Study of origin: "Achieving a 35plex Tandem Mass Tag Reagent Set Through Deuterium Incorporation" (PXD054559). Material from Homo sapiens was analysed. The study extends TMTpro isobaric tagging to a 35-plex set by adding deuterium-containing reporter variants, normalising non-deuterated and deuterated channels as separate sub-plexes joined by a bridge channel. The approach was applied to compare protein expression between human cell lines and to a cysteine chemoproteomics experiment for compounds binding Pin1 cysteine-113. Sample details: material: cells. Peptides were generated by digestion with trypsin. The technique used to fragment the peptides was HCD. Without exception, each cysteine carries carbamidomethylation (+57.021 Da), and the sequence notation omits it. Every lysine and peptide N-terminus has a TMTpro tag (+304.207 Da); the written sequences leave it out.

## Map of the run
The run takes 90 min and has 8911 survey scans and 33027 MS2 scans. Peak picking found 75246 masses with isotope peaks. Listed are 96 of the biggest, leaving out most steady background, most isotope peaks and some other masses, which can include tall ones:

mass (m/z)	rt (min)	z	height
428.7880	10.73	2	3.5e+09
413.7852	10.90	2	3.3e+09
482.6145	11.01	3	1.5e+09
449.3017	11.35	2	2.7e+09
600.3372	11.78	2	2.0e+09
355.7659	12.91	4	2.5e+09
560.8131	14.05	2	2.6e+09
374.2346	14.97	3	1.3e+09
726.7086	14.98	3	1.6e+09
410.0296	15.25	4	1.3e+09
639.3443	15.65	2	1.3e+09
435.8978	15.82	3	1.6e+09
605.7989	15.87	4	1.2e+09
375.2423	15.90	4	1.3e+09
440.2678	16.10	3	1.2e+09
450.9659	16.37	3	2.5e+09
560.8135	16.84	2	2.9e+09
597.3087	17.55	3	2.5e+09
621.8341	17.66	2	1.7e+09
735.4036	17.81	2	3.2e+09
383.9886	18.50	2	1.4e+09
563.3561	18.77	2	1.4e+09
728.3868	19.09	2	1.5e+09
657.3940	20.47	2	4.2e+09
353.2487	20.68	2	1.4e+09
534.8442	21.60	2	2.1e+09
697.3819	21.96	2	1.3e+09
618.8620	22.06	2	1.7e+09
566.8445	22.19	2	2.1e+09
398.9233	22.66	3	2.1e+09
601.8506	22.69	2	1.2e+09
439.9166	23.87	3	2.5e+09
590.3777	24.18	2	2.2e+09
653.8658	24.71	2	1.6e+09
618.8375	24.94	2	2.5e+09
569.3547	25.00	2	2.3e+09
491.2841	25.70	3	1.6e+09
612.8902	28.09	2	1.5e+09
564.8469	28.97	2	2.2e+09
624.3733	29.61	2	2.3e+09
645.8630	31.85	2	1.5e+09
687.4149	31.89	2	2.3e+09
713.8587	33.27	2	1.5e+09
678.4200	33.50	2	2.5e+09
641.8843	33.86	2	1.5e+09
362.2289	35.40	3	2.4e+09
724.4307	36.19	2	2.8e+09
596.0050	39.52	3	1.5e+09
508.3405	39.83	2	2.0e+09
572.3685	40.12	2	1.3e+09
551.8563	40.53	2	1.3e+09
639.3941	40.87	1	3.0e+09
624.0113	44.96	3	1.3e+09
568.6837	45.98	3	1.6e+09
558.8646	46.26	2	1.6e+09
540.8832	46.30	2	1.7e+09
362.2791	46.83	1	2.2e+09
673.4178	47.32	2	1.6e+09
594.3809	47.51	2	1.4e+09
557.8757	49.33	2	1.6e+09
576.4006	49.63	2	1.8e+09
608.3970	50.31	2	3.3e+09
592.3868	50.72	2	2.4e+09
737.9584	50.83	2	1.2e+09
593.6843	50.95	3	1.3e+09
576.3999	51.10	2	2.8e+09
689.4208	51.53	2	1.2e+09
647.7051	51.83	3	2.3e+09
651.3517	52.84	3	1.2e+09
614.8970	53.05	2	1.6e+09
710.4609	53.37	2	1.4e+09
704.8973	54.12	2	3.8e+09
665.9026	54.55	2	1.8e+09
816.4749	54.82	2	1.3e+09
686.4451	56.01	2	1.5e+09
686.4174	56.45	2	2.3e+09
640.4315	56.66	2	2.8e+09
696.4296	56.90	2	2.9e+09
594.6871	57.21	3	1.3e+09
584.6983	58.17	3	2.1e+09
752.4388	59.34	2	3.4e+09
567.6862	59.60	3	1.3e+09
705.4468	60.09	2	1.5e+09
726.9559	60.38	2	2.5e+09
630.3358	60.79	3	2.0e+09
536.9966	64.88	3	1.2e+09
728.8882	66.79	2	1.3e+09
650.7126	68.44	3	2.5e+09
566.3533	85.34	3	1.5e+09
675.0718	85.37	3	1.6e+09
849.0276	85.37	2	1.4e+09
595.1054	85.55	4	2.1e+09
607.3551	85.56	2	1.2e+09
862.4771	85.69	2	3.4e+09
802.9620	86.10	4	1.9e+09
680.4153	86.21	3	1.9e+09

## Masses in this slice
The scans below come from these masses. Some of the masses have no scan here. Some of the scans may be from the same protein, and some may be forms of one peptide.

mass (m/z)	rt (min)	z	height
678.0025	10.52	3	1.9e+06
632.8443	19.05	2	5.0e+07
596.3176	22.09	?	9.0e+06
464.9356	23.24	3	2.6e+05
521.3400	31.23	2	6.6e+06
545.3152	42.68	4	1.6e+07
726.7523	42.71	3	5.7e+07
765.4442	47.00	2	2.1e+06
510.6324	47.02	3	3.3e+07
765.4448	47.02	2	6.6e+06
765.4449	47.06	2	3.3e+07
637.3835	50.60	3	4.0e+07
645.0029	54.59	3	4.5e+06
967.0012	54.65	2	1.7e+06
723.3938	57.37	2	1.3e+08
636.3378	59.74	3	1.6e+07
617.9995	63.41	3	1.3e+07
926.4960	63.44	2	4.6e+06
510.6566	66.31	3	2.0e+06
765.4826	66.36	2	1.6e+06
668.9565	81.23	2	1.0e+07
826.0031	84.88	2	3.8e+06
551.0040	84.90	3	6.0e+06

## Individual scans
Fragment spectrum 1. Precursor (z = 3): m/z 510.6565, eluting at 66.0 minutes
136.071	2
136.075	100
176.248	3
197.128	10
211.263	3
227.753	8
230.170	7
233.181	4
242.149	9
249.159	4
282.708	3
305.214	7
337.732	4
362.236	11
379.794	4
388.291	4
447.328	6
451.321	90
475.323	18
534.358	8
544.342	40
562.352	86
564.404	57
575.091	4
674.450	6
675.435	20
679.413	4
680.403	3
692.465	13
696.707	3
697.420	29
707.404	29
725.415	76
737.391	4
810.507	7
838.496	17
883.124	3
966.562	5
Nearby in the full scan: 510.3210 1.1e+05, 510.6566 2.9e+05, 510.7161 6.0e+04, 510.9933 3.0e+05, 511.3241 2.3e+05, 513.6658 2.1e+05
Peak identities: {"y(1) +K": 451.321, "y(2) +L": 564.404, "y(2) 2+": 282.708, "y(3) +Q": 692.465, "b(1) +G": 362.236, "b(2) +L": 475.323, "b(3) +S": 562.352, "b(4) +Y": 725.415, "b(5) +L": 838.496, "b(6) +Q": 966.562, "y(3)-H2O": 674.450, "y(3)-NH3": 675.435, "b(3)-H2O": 544.342, "b(4)-H2O": 707.404, "a(2)": 447.328, "a(3)": 534.358, "a(4)": 697.420, "a(5)": 810.507, "LQ internal": 242.149, "Imm-Y": 136.075, "whole tag": 305.214}
Best match: GLSYLQLK
Certainty: 99%
From: Protein virilizer homolog (VIRMA, Q69YN4)

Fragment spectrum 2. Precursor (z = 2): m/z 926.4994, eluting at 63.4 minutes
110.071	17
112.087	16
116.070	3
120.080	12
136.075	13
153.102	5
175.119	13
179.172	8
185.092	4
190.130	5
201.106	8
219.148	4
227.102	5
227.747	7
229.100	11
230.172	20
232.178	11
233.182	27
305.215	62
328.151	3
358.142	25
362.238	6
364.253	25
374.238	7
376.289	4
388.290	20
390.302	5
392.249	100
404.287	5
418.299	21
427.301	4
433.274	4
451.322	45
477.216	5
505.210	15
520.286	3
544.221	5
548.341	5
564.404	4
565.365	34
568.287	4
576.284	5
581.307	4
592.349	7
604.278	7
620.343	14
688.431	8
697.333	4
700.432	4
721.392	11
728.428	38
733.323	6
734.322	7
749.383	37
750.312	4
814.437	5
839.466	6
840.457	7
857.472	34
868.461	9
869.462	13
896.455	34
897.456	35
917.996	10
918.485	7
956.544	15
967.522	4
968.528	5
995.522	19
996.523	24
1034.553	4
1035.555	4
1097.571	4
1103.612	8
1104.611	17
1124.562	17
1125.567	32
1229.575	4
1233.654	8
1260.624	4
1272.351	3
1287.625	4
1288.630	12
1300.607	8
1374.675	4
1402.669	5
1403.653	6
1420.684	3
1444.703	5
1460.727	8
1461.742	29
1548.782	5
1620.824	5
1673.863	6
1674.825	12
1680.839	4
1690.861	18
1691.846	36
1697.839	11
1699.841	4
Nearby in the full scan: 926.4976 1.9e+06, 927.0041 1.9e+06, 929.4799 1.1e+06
Peak identities: {"y(1) +K": 451.322, "y(2) +N": 565.365, "y(3) +Y": 728.428, "y(4) +E": 857.472, "y(5) +V": 956.544, "y(6) +F": 1103.612, "y(9) +PME": 1460.727, "b(1) +S": 392.249, "b(3) +PM": 620.343, "b(4) +E": 749.383, "b(5) +F": 896.455, "b(6) +V": 995.522, "b(7) +E": 1124.562, "b(8) +Y": 1287.625, "y(2)-NH3": 548.341, "y(4)-H2O": 839.466, "y(4)-NH3": 840.457, "a(1)": 364.253, "a(3)": 592.349, "a(4)": 721.392, "a(5)": 868.461, "a(6)": 967.522, "precursor-NH3 2+": 917.996, "PME internal": 358.142, "PMEF internal": 505.210, "PMEFV internal": 604.278, "PMEFVE internal": 733.323, "Imm-F": 120.080, "Imm-Y": 136.075, "whole tag": 305.215, "b(5) iso1": 897.456, "a(6) iso1": 968.528}
Best match: SPMEFVEYNK
Certainty: 90%
From: 1-phosphatidylinositol 4,5-bisphosphate phosphodiesterase beta-3 (PLCB3, Q01970)

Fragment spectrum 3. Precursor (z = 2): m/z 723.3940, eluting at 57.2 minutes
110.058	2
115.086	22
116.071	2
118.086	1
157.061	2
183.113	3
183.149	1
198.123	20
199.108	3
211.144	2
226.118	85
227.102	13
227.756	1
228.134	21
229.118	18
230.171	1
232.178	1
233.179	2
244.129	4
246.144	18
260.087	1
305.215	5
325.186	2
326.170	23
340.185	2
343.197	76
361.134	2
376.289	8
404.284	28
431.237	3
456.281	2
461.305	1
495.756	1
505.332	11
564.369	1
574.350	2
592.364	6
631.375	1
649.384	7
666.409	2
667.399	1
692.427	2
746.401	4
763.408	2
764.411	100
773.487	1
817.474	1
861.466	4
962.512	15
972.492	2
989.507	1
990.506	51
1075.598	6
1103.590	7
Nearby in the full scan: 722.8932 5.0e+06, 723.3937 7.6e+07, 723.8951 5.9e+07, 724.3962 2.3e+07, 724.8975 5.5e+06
Peak identities: {"y(1) +V": 118.086, "y(2) +Q": 246.144, "y(3) +P": 343.197, "y(4) +L": 456.281, "b(1) +V": 404.284, "b(2) +T": 505.332, "b(3) +S": 592.364, "b(4) +G": 649.384, "b(5) +D": 764.411, "b(6) +P": 861.466, "b(7) +E": 990.506, "b(8) +L": 1103.590, "y(2)-H2O": 228.134, "y(2)-NH3": 229.118, "y(3)-H2O": 325.186, "y(3)-NH3": 326.170, "b(3)-H2O": 574.350, "b(4)-H2O": 631.375, "b(5)-H2O": 746.401, "b(7)-H2O": 972.492, "a(1)": 376.289, "a(3)": 564.369, "a(7)": 962.512, "a(8)": 1075.598, "LP-CO internal": 183.149, "PQ-CO internal": 198.123, "PE-CO internal": 199.108, "LP internal": 211.144, "PQ internal": 226.118, "PE internal": 227.102, "SGD internal": 260.087, "PEL internal": 340.185, "TSGD internal": 361.134, "whole tag": 305.215}
Best match: VTSGDPELPQV
Certainty: 99%
From: Proepiregulin (EREG, O14944)

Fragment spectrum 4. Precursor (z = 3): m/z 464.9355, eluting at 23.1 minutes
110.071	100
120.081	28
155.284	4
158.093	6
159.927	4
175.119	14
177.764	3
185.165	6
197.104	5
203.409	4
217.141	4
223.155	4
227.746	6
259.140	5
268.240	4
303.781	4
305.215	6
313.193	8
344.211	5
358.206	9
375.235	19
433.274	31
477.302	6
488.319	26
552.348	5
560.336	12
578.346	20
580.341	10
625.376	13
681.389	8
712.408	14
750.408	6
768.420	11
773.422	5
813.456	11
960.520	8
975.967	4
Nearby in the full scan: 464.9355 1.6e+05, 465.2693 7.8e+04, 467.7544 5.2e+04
Peak identities: {"y(1) +R": 175.119, "y(3) +VT": 375.235, "y(4) +L": 488.319, "y(5) +H": 625.376, "y(5) 2+": 313.193, "y(6) +S": 712.408, "y(7) +T": 813.456, "y(8) +F": 960.520, "b(1) +Q": 433.274, "b(2) +F": 580.341, "b(3) +T": 681.389, "b(4) +S": 768.420, "y(1)-NH3": 158.093, "y(2)-NH3": 259.140, "y(3)-NH3": 358.206, "b(4)-H2O": 750.408, "a(2)": 552.348, "Imm-H": 110.071, "Imm-F": 120.081, "whole tag": 305.215}
Best match: QFTSHLVTR
Certainty: 99%
From: Chromodomain-helicase-DNA-binding protein 9 (CHD9, Q3L8U1)

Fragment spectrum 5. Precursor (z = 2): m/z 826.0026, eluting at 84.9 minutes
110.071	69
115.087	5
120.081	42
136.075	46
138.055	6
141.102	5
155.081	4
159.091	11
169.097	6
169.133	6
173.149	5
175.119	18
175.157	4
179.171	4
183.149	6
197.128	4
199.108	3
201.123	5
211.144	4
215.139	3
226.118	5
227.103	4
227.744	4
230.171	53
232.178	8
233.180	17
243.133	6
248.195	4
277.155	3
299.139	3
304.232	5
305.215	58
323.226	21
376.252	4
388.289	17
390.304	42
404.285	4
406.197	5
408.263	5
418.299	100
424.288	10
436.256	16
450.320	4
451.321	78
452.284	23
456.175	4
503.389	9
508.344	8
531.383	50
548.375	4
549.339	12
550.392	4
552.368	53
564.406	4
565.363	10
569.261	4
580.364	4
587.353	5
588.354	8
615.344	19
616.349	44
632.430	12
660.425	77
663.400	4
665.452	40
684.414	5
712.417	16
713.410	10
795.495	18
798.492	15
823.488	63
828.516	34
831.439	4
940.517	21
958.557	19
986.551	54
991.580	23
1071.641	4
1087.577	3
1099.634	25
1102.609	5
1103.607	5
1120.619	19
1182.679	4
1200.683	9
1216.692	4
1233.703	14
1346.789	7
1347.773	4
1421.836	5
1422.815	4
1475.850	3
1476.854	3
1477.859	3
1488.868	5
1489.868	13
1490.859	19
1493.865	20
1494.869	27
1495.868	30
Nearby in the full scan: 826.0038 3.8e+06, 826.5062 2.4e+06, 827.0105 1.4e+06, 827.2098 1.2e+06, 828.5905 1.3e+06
Peak identities: {"y(1) +K": 451.321, "y(2) +T": 552.368, "y(3) +L": 665.452, "y(4) +Y": 828.516, "y(5) +Y": 991.580, "y(6) +E": 1120.619, "y(7) +I": 1233.703, "b(1) +L": 418.299, "b(2) +I": 531.383, "b(3) +E": 660.425, "b(4) +Y": 823.488, "b(5) +Y": 986.551, "b(6) +L": 1099.634, "b(7) +T": 1200.683, "y(6)-H2O": 1102.609, "b(7)-H2O": 1182.679, "a(1)": 390.304, "a(2)": 503.389, "a(3)": 632.430, "a(4)": 795.495, "a(5)": 958.557, "a(6)": 1071.641, "LT-H2O internal": 197.128, "LT internal": 215.139, "IE internal": 243.133, "YL internal": 277.155, "IEY internal": 406.197, "EYY internal": 456.175, "IEYY internal": 569.261, "Imm-Y": 136.075, "whole tag": 305.215, "y(6)-H2O iso1": 1103.607}
Best match: LIEYYLTK
Certainty: 99%
From: Nuclear receptor coactivator 7 (NCOA7, Q8NI08)

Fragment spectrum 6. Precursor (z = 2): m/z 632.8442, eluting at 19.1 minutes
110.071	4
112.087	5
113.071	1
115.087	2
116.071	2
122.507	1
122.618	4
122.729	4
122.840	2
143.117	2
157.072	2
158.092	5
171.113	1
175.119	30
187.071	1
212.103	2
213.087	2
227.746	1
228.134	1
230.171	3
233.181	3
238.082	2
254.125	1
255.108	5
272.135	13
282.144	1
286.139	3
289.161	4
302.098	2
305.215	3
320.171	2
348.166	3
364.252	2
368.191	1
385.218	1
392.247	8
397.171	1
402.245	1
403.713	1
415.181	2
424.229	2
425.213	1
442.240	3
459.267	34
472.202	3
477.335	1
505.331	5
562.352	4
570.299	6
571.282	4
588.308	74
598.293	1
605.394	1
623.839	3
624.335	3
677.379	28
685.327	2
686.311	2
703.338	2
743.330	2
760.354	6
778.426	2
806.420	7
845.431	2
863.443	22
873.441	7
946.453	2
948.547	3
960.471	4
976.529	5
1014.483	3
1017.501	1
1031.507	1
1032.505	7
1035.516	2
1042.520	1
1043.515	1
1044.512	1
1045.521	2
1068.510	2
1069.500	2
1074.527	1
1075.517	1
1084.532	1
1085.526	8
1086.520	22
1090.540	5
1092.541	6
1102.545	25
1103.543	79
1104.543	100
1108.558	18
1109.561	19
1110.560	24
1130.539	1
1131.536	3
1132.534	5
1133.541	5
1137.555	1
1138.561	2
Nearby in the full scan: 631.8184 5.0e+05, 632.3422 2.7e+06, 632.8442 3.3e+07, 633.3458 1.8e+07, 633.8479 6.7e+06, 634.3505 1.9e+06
Peak identities: {"y(1) +R": 175.119, "y(2) +N": 289.161, "y(3) +L": 402.245, "y(4) +G": 459.267, "y(5) +E": 588.308, "y(6) +D": 703.338, "y(7) +G": 760.354, "y(8) +L": 873.441, "b(1) +S": 392.247, "b(2) +L": 505.331, "b(3) +G": 562.352, "b(4) +D": 677.379, "b(5) +E": 806.420, "b(6) +G": 863.443, "b(7) +L": 976.529, "y(1)-NH3": 158.092, "y(2)-NH3": 272.135, "y(3)-NH3": 385.218, "y(4)-NH3": 442.240, "y(5)-H2O": 570.299, "y(5)-NH3": 571.282, "y(6)-H2O": 685.327, "y(6)-NH3": 686.311, "y(7)-NH3": 743.330, "b(6)-H2O": 845.431, "a(1)": 364.252, "a(2)": 477.335, "a(5)": 778.426, "precursor-H2O 2+": 623.839, "precursor-NH3 2+": 624.335, "LGD internal": 286.139, "GDE internal": 302.098, "LGDE internal": 415.181, "Imm-R-NH3": 112.087, "whole tag": 305.215}
Best match: SLGDEGLNR
Certainty: 99%
From: 1-phosphatidylinositol 4,5-bisphosphate phosphodiesterase beta-3 (PLCB3, Q01970)

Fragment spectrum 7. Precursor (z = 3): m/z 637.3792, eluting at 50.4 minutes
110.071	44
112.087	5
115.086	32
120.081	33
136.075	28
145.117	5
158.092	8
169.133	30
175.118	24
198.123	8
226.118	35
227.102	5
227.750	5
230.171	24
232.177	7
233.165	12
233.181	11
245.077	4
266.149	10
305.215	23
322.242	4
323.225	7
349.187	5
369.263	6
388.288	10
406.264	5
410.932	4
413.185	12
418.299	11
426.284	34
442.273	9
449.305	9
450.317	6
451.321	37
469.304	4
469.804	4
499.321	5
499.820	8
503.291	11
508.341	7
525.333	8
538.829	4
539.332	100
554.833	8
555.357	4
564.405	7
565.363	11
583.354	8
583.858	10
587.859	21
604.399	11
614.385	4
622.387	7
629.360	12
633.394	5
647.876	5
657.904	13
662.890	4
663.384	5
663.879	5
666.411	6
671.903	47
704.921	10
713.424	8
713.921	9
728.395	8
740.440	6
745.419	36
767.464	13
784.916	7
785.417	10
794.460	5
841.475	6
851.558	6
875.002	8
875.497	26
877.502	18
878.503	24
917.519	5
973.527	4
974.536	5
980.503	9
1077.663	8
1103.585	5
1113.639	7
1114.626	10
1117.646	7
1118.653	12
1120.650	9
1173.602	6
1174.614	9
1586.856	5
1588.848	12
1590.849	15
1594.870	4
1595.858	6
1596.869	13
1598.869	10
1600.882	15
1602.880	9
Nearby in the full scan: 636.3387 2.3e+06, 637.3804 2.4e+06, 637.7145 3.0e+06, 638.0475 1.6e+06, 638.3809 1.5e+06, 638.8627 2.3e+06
Peak identities: {"y(1) +R": 175.118, "y(5)": 503.291, "y(7) +IE": 745.419, "y(9) +ID": 973.527, "y(11) +AE": 1173.602, "b(1) 2+ +K": 369.263, "b(3) 2+ +AE": 469.304, "b(5) 2+ +ID": 583.354, "y(1)-NH3": 158.092, "y(7)-NH3": 728.395, "Imm-R-NH3": 112.087, "whole tag": 305.215, "b(3) 2+ iso1": 469.804, "b(5) 2+ iso1": 583.858, "y(9) iso1": 974.536}
Best match: KAEIDIEAISGR
Certainty: 90%
From: Chromodomain-helicase-DNA-binding protein 9 (CHD9, Q3L8U1)

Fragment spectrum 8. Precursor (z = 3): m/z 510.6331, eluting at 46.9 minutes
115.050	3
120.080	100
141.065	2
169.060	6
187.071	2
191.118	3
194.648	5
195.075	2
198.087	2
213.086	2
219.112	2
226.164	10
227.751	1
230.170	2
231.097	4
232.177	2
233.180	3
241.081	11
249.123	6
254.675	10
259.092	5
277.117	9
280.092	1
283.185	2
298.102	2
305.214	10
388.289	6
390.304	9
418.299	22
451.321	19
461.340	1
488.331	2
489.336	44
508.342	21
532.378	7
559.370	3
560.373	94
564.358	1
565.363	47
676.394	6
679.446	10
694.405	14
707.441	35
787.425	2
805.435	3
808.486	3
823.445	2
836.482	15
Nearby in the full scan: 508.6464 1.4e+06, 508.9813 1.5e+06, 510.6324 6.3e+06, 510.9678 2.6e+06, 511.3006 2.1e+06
Peak identities: {"y(1) +K": 451.321, "y(1) 2+": 226.164, "y(2) +G": 508.342, "y(2) 2+": 254.675, "y(3) +G": 565.363, "y(3) 2+": 283.185, "y(4) +E": 694.405, "y(5) +E": 823.445, "b(1) +I": 418.299, "b(2) +A": 489.336, "b(3) +A": 560.373, "b(4) +F": 707.441, "b(5) +E": 836.482, "y(4)-H2O": 676.394, "y(5)-H2O": 805.435, "a(1)": 390.304, "a(2)": 461.340, "a(3)": 532.378, "a(4)": 679.446, "a(5)": 808.486, "GG internal": 115.050, "EG-H2O internal": 169.060, "EG internal": 187.071, "AF-CO internal": 191.118, "AF internal": 219.112, "EE-CO internal": 231.097, "EE-H2O internal": 241.081, "FE-CO internal": 249.123, "EE internal": 259.092, "FE internal": 277.117, "Imm-F": 120.080, "whole tag": 305.214}
Best match: IAAFEEGGK
Certainty: 99%
From: 1-phosphatidylinositol 4,5-bisphosphate phosphodiesterase beta-3 (PLCB3, Q01970)

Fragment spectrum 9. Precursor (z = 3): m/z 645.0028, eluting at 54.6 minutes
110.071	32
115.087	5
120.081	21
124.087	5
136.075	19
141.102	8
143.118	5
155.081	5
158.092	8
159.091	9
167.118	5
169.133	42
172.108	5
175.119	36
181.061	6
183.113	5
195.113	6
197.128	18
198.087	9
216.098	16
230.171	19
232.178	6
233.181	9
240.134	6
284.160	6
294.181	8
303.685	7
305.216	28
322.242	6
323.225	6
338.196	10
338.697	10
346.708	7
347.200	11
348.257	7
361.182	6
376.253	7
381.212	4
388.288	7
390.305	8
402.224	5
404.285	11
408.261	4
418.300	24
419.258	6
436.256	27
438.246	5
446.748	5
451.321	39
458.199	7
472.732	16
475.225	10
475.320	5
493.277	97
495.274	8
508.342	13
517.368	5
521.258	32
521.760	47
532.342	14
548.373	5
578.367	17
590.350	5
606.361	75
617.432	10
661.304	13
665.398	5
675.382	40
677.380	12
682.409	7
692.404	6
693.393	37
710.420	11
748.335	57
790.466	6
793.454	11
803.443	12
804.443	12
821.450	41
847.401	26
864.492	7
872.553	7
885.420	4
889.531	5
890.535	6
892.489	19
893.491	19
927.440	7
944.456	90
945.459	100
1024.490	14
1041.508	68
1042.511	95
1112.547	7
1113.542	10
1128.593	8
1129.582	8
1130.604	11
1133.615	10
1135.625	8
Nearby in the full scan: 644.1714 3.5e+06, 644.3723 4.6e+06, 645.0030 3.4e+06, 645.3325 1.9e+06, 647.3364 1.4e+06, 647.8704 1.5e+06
Peak identities: {"y(1) +R": 175.119, "y(3) +GE": 361.182, "y(4) +N": 475.225, "y(5) +W": 661.304, "y(6) +S": 748.335, "y(7) +V": 847.401, "y(8) +P": 944.456, "y(8) 2+": 472.732, "y(9) +P": 1041.508, "y(9) 2+": 521.258, "y(10) +A": 1112.547, "b(1) +M": 436.256, "b(2) +G": 493.277, "b(3) +L": 606.361, "b(4) +S": 693.393, "b(5) +Q": 821.450, "b(6) +A": 892.489, "y(1)-NH3": 158.092, "y(4)-NH3": 458.199, "y(9)-NH3": 1024.490, "b(4)-H2O": 675.382, "b(5)-H2O": 803.443, "a(1)": 408.261, "a(3)": 578.367, "a(4)": 665.398, "a(5)": 793.454, "a(6)": 864.492, "PP-CO internal": 167.118, "PV-CO internal": 169.133, "PP internal": 195.113, "PV internal": 197.128, "SQ-H2O internal": 198.087, "SQ internal": 216.098, "PVS internal": 284.160, "PPV internal": 294.181, "PPVS internal": 381.212, "Imm-W": 159.091, "whole tag": 305.216, "b(5)-H2O iso1": 804.443, "b(6) iso1": 893.491, "y(8) iso1": 945.459}
Best match: MGLSQAPPVSWNGER
Certainty: 99%
From: Ubiquitin carboxyl-terminal hydrolase 36 (USP36, Q9P275)

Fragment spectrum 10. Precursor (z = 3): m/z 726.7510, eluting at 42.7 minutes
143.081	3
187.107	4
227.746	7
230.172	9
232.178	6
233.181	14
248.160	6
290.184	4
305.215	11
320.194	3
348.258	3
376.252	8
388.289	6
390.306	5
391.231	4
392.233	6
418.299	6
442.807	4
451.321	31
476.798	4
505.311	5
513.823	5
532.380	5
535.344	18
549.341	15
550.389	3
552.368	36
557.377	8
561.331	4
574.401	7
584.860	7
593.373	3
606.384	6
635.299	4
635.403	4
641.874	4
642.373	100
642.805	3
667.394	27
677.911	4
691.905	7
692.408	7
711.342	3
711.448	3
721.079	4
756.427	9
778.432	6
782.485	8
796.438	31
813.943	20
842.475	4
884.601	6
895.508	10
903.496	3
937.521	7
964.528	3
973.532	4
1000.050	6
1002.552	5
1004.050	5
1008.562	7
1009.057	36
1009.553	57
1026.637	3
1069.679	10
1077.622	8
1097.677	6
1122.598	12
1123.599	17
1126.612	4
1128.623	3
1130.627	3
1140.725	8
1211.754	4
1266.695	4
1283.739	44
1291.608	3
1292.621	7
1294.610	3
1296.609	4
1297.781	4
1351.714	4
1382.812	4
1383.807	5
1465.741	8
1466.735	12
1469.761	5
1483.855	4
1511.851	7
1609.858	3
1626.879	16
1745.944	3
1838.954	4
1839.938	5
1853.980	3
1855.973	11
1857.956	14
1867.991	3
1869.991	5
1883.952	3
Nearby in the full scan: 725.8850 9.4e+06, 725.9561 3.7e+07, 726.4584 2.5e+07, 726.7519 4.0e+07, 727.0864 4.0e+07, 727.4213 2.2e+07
Peak identities: {"y(1) +K": 451.321, "y(2) +T": 552.368, "y(3) +D": 667.394, "y(4) +E": 796.438, "y(5) +V": 895.508, "b(1) +L": 418.299, "b(2) +R": 574.401, "b(8)": 1026.637, "b(8) 2+": 513.823, "b(9) +A": 1097.677, "b(9) 2+": 549.341, "b(10) 2+ +A": 584.860, "b(11) +D": 1283.739, "b(11) 2+": 642.373, "b(12) +V": 1382.812, "b(12) 2+": 691.905, "b(13) +E": 1511.851, "b(13) 2+": 756.427, "b(14) +D": 1626.879, "b(14) 2+": 813.943, "y(2)-NH3": 535.344, "y(4)-H2O": 778.432, "b(2)-NH3": 557.377, "b(4)-NH3": 711.448, "b(5)-NH3": 782.485, "b(7)-NH3 2+": 476.798, "b(8)-NH3 2+": 505.311, "b(14)-NH3": 1609.858, "a(1)": 390.306, "a(9)": 1069.679, "a(13)": 1483.855, "precursor-NH3 3+": 721.079, "AA internal": 143.081, "whole tag": 305.215, "b(12) 2+ iso1": 692.408, "b(12) iso1": 1383.807}
Best match: LRPGALGGAADVEDTK
Certainty: 99%
From: 1-phosphatidylinositol 4,5-bisphosphate phosphodiesterase beta-3 (PLCB3, Q01970)

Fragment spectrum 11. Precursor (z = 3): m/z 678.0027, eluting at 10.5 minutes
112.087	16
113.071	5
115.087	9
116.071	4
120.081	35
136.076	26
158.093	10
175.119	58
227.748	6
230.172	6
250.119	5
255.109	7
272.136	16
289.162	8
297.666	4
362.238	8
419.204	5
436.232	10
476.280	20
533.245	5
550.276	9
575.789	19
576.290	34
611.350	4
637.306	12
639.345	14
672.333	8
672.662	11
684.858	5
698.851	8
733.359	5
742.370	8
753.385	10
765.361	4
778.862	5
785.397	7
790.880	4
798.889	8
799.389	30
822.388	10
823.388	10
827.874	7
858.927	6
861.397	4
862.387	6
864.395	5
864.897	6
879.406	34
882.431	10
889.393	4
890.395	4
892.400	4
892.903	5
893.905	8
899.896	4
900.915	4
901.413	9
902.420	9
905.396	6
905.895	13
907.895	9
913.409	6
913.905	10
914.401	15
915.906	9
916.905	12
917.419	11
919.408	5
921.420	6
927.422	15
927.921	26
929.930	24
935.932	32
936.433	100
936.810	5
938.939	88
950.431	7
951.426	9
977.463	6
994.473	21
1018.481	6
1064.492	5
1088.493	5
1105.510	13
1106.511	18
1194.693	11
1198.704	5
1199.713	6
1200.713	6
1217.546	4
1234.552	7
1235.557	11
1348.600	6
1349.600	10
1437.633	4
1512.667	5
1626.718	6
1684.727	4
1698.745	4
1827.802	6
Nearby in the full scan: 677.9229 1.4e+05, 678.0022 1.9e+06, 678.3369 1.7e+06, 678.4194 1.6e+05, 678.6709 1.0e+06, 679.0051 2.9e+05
Peak identities: {"y(1) +R": 175.119, "y(2) +N": 289.162, "y(3) +F": 436.232, "y(4) +N": 550.276, "y(5) +S": 637.306, "y(6) +Q": 765.361, "y(7) +G": 822.388, "y(8) +G": 879.406, "y(10) 2+ +SR[+28.0313]": 575.789, "y(13) 2+ +YNE": 778.862, "b(1) +G": 362.238, "b(2) +N": 476.280, "b(3) +Y": 639.345, "b(4) +N": 753.385, "b(5) +E": 882.431, "b(12) 2+": 798.889, "y(1)-NH3": 158.093, "y(2)-NH3": 272.136, "y(3)-NH3": 419.204, "y(4)-NH3": 533.245, "y(8)-H2O": 861.397, "y(8)-NH3": 862.387, "b(11)-NH3 2+": 733.359, "a(3)": 611.350, "precursor-NH3 3+": 672.333, "Imm-R-NH3": 112.087, "Imm-F": 120.081, "Imm-Y": 136.076, "precursor-NH3 3+ iso1": 672.662, "y(7) iso1": 823.388}
Best match: GNYNESR[+28.0313]GGQSNFNR
Certainty: 85%
From: Protein virilizer homolog (VIRMA, Q69YN4)

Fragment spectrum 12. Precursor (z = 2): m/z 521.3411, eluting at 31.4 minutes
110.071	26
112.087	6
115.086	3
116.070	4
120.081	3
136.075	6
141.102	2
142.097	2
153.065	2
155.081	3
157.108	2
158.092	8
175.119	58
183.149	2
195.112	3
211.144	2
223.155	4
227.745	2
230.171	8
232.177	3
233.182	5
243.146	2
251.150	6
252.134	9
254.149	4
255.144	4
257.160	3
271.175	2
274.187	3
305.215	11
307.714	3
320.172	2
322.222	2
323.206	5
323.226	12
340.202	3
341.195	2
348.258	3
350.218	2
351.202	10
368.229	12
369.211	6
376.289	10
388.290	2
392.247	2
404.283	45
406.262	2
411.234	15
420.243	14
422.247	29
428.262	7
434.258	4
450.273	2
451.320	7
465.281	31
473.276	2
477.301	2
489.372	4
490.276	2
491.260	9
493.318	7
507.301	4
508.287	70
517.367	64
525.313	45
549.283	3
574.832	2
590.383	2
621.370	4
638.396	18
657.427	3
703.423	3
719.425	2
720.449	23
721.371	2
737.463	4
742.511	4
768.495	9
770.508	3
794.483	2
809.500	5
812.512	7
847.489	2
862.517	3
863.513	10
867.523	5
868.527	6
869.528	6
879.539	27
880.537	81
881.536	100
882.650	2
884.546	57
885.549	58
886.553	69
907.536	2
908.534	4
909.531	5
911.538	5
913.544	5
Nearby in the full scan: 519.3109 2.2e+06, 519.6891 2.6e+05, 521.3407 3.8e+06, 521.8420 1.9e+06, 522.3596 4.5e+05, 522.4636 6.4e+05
Peak identities: {"y(1) +R": 175.119, "y(2) +V": 274.187, "y(4) +PG": 428.262, "y(5) +P": 525.313, "y(6) +I": 638.396, "b(1) +V": 404.283, "b(2) +I": 517.367, "b(5) +PPG": 768.495, "y(1)-H2O": 157.108, "y(1)-NH3": 158.092, "y(2)-NH3": 257.160, "y(4)-NH3": 411.234, "y(5)-NH3": 508.287, "y(6)-NH3": 621.370, "a(1)": 376.289, "a(2)": 489.372, "PPG internal": 252.134, "PGV internal": 254.149, "PPGV internal": 351.202, "Imm-R-NH3": 112.087, "whole tag": 305.215}
Best match: VIPPGVR
Certainty: 95%
From: Protein virilizer homolog (VIRMA, Q69YN4)

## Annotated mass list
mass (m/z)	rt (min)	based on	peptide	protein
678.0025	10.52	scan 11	GNYNESR[+28.0313]GGQSNFNR	VIRMA
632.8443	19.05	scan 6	SLGDEGLNR	PLCB3
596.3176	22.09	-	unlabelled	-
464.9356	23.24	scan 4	QFTSHLVTR	CHD9
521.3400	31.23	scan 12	VIPPGVR	VIRMA
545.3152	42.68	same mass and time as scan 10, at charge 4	LRPGALGGAADVEDTK	PLCB3
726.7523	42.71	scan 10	LRPGALGGAADVEDTK	PLCB3
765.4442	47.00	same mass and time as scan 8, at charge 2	IAAFEEGGK	PLCB3
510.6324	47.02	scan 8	IAAFEEGGK	PLCB3
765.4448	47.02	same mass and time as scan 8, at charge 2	IAAFEEGGK	PLCB3
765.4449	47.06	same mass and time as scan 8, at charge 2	IAAFEEGGK	PLCB3
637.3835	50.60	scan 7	KAEIDIEAISGR	CHD9
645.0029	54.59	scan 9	MGLSQAPPVSWNGER	USP36
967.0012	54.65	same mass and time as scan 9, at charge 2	MGLSQAPPVSWNGER	USP36
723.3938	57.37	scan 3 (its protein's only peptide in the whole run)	VTSGDPELPQV	EREG (rests on one peptide)
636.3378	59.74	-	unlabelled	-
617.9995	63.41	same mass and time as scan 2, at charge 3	SPMEFVEYNK	PLCB3
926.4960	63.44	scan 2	SPMEFVEYNK	PLCB3
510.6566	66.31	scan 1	GLSYLQLK	VIRMA
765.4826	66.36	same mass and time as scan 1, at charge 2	GLSYLQLK	VIRMA
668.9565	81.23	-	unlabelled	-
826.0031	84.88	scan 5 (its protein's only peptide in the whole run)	LIEYYLTK	NCOA7 (rests on one peptide)
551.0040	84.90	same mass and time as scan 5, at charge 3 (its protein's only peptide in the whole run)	LIEYYLTK	NCOA7 (rests on one peptide)

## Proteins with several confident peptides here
- Scans 1, 11 and 12: 3 peptides of Protein virilizer homolog (VIRMA, Q69YN4). These scans cover residues 42-48, 414-421 and 1735-1749 of its 1812 residues.
- Scans 2, 6, 8 and 10: 4 peptides of 1-phosphatidylinositol 4,5-bisphosphate phosphodiesterase beta-3 (PLCB3, Q01970). These scans cover residues 537-545, 632-641, 796-804 and 1007-1022 of its 1234 residues.
- Scans 4 and 7: 2 peptides of Chromodomain-helicase-DNA-binding protein 9 (CHD9, Q3L8U1). These scans cover residues 439-447 and 1429-1440 of its 2897 residues.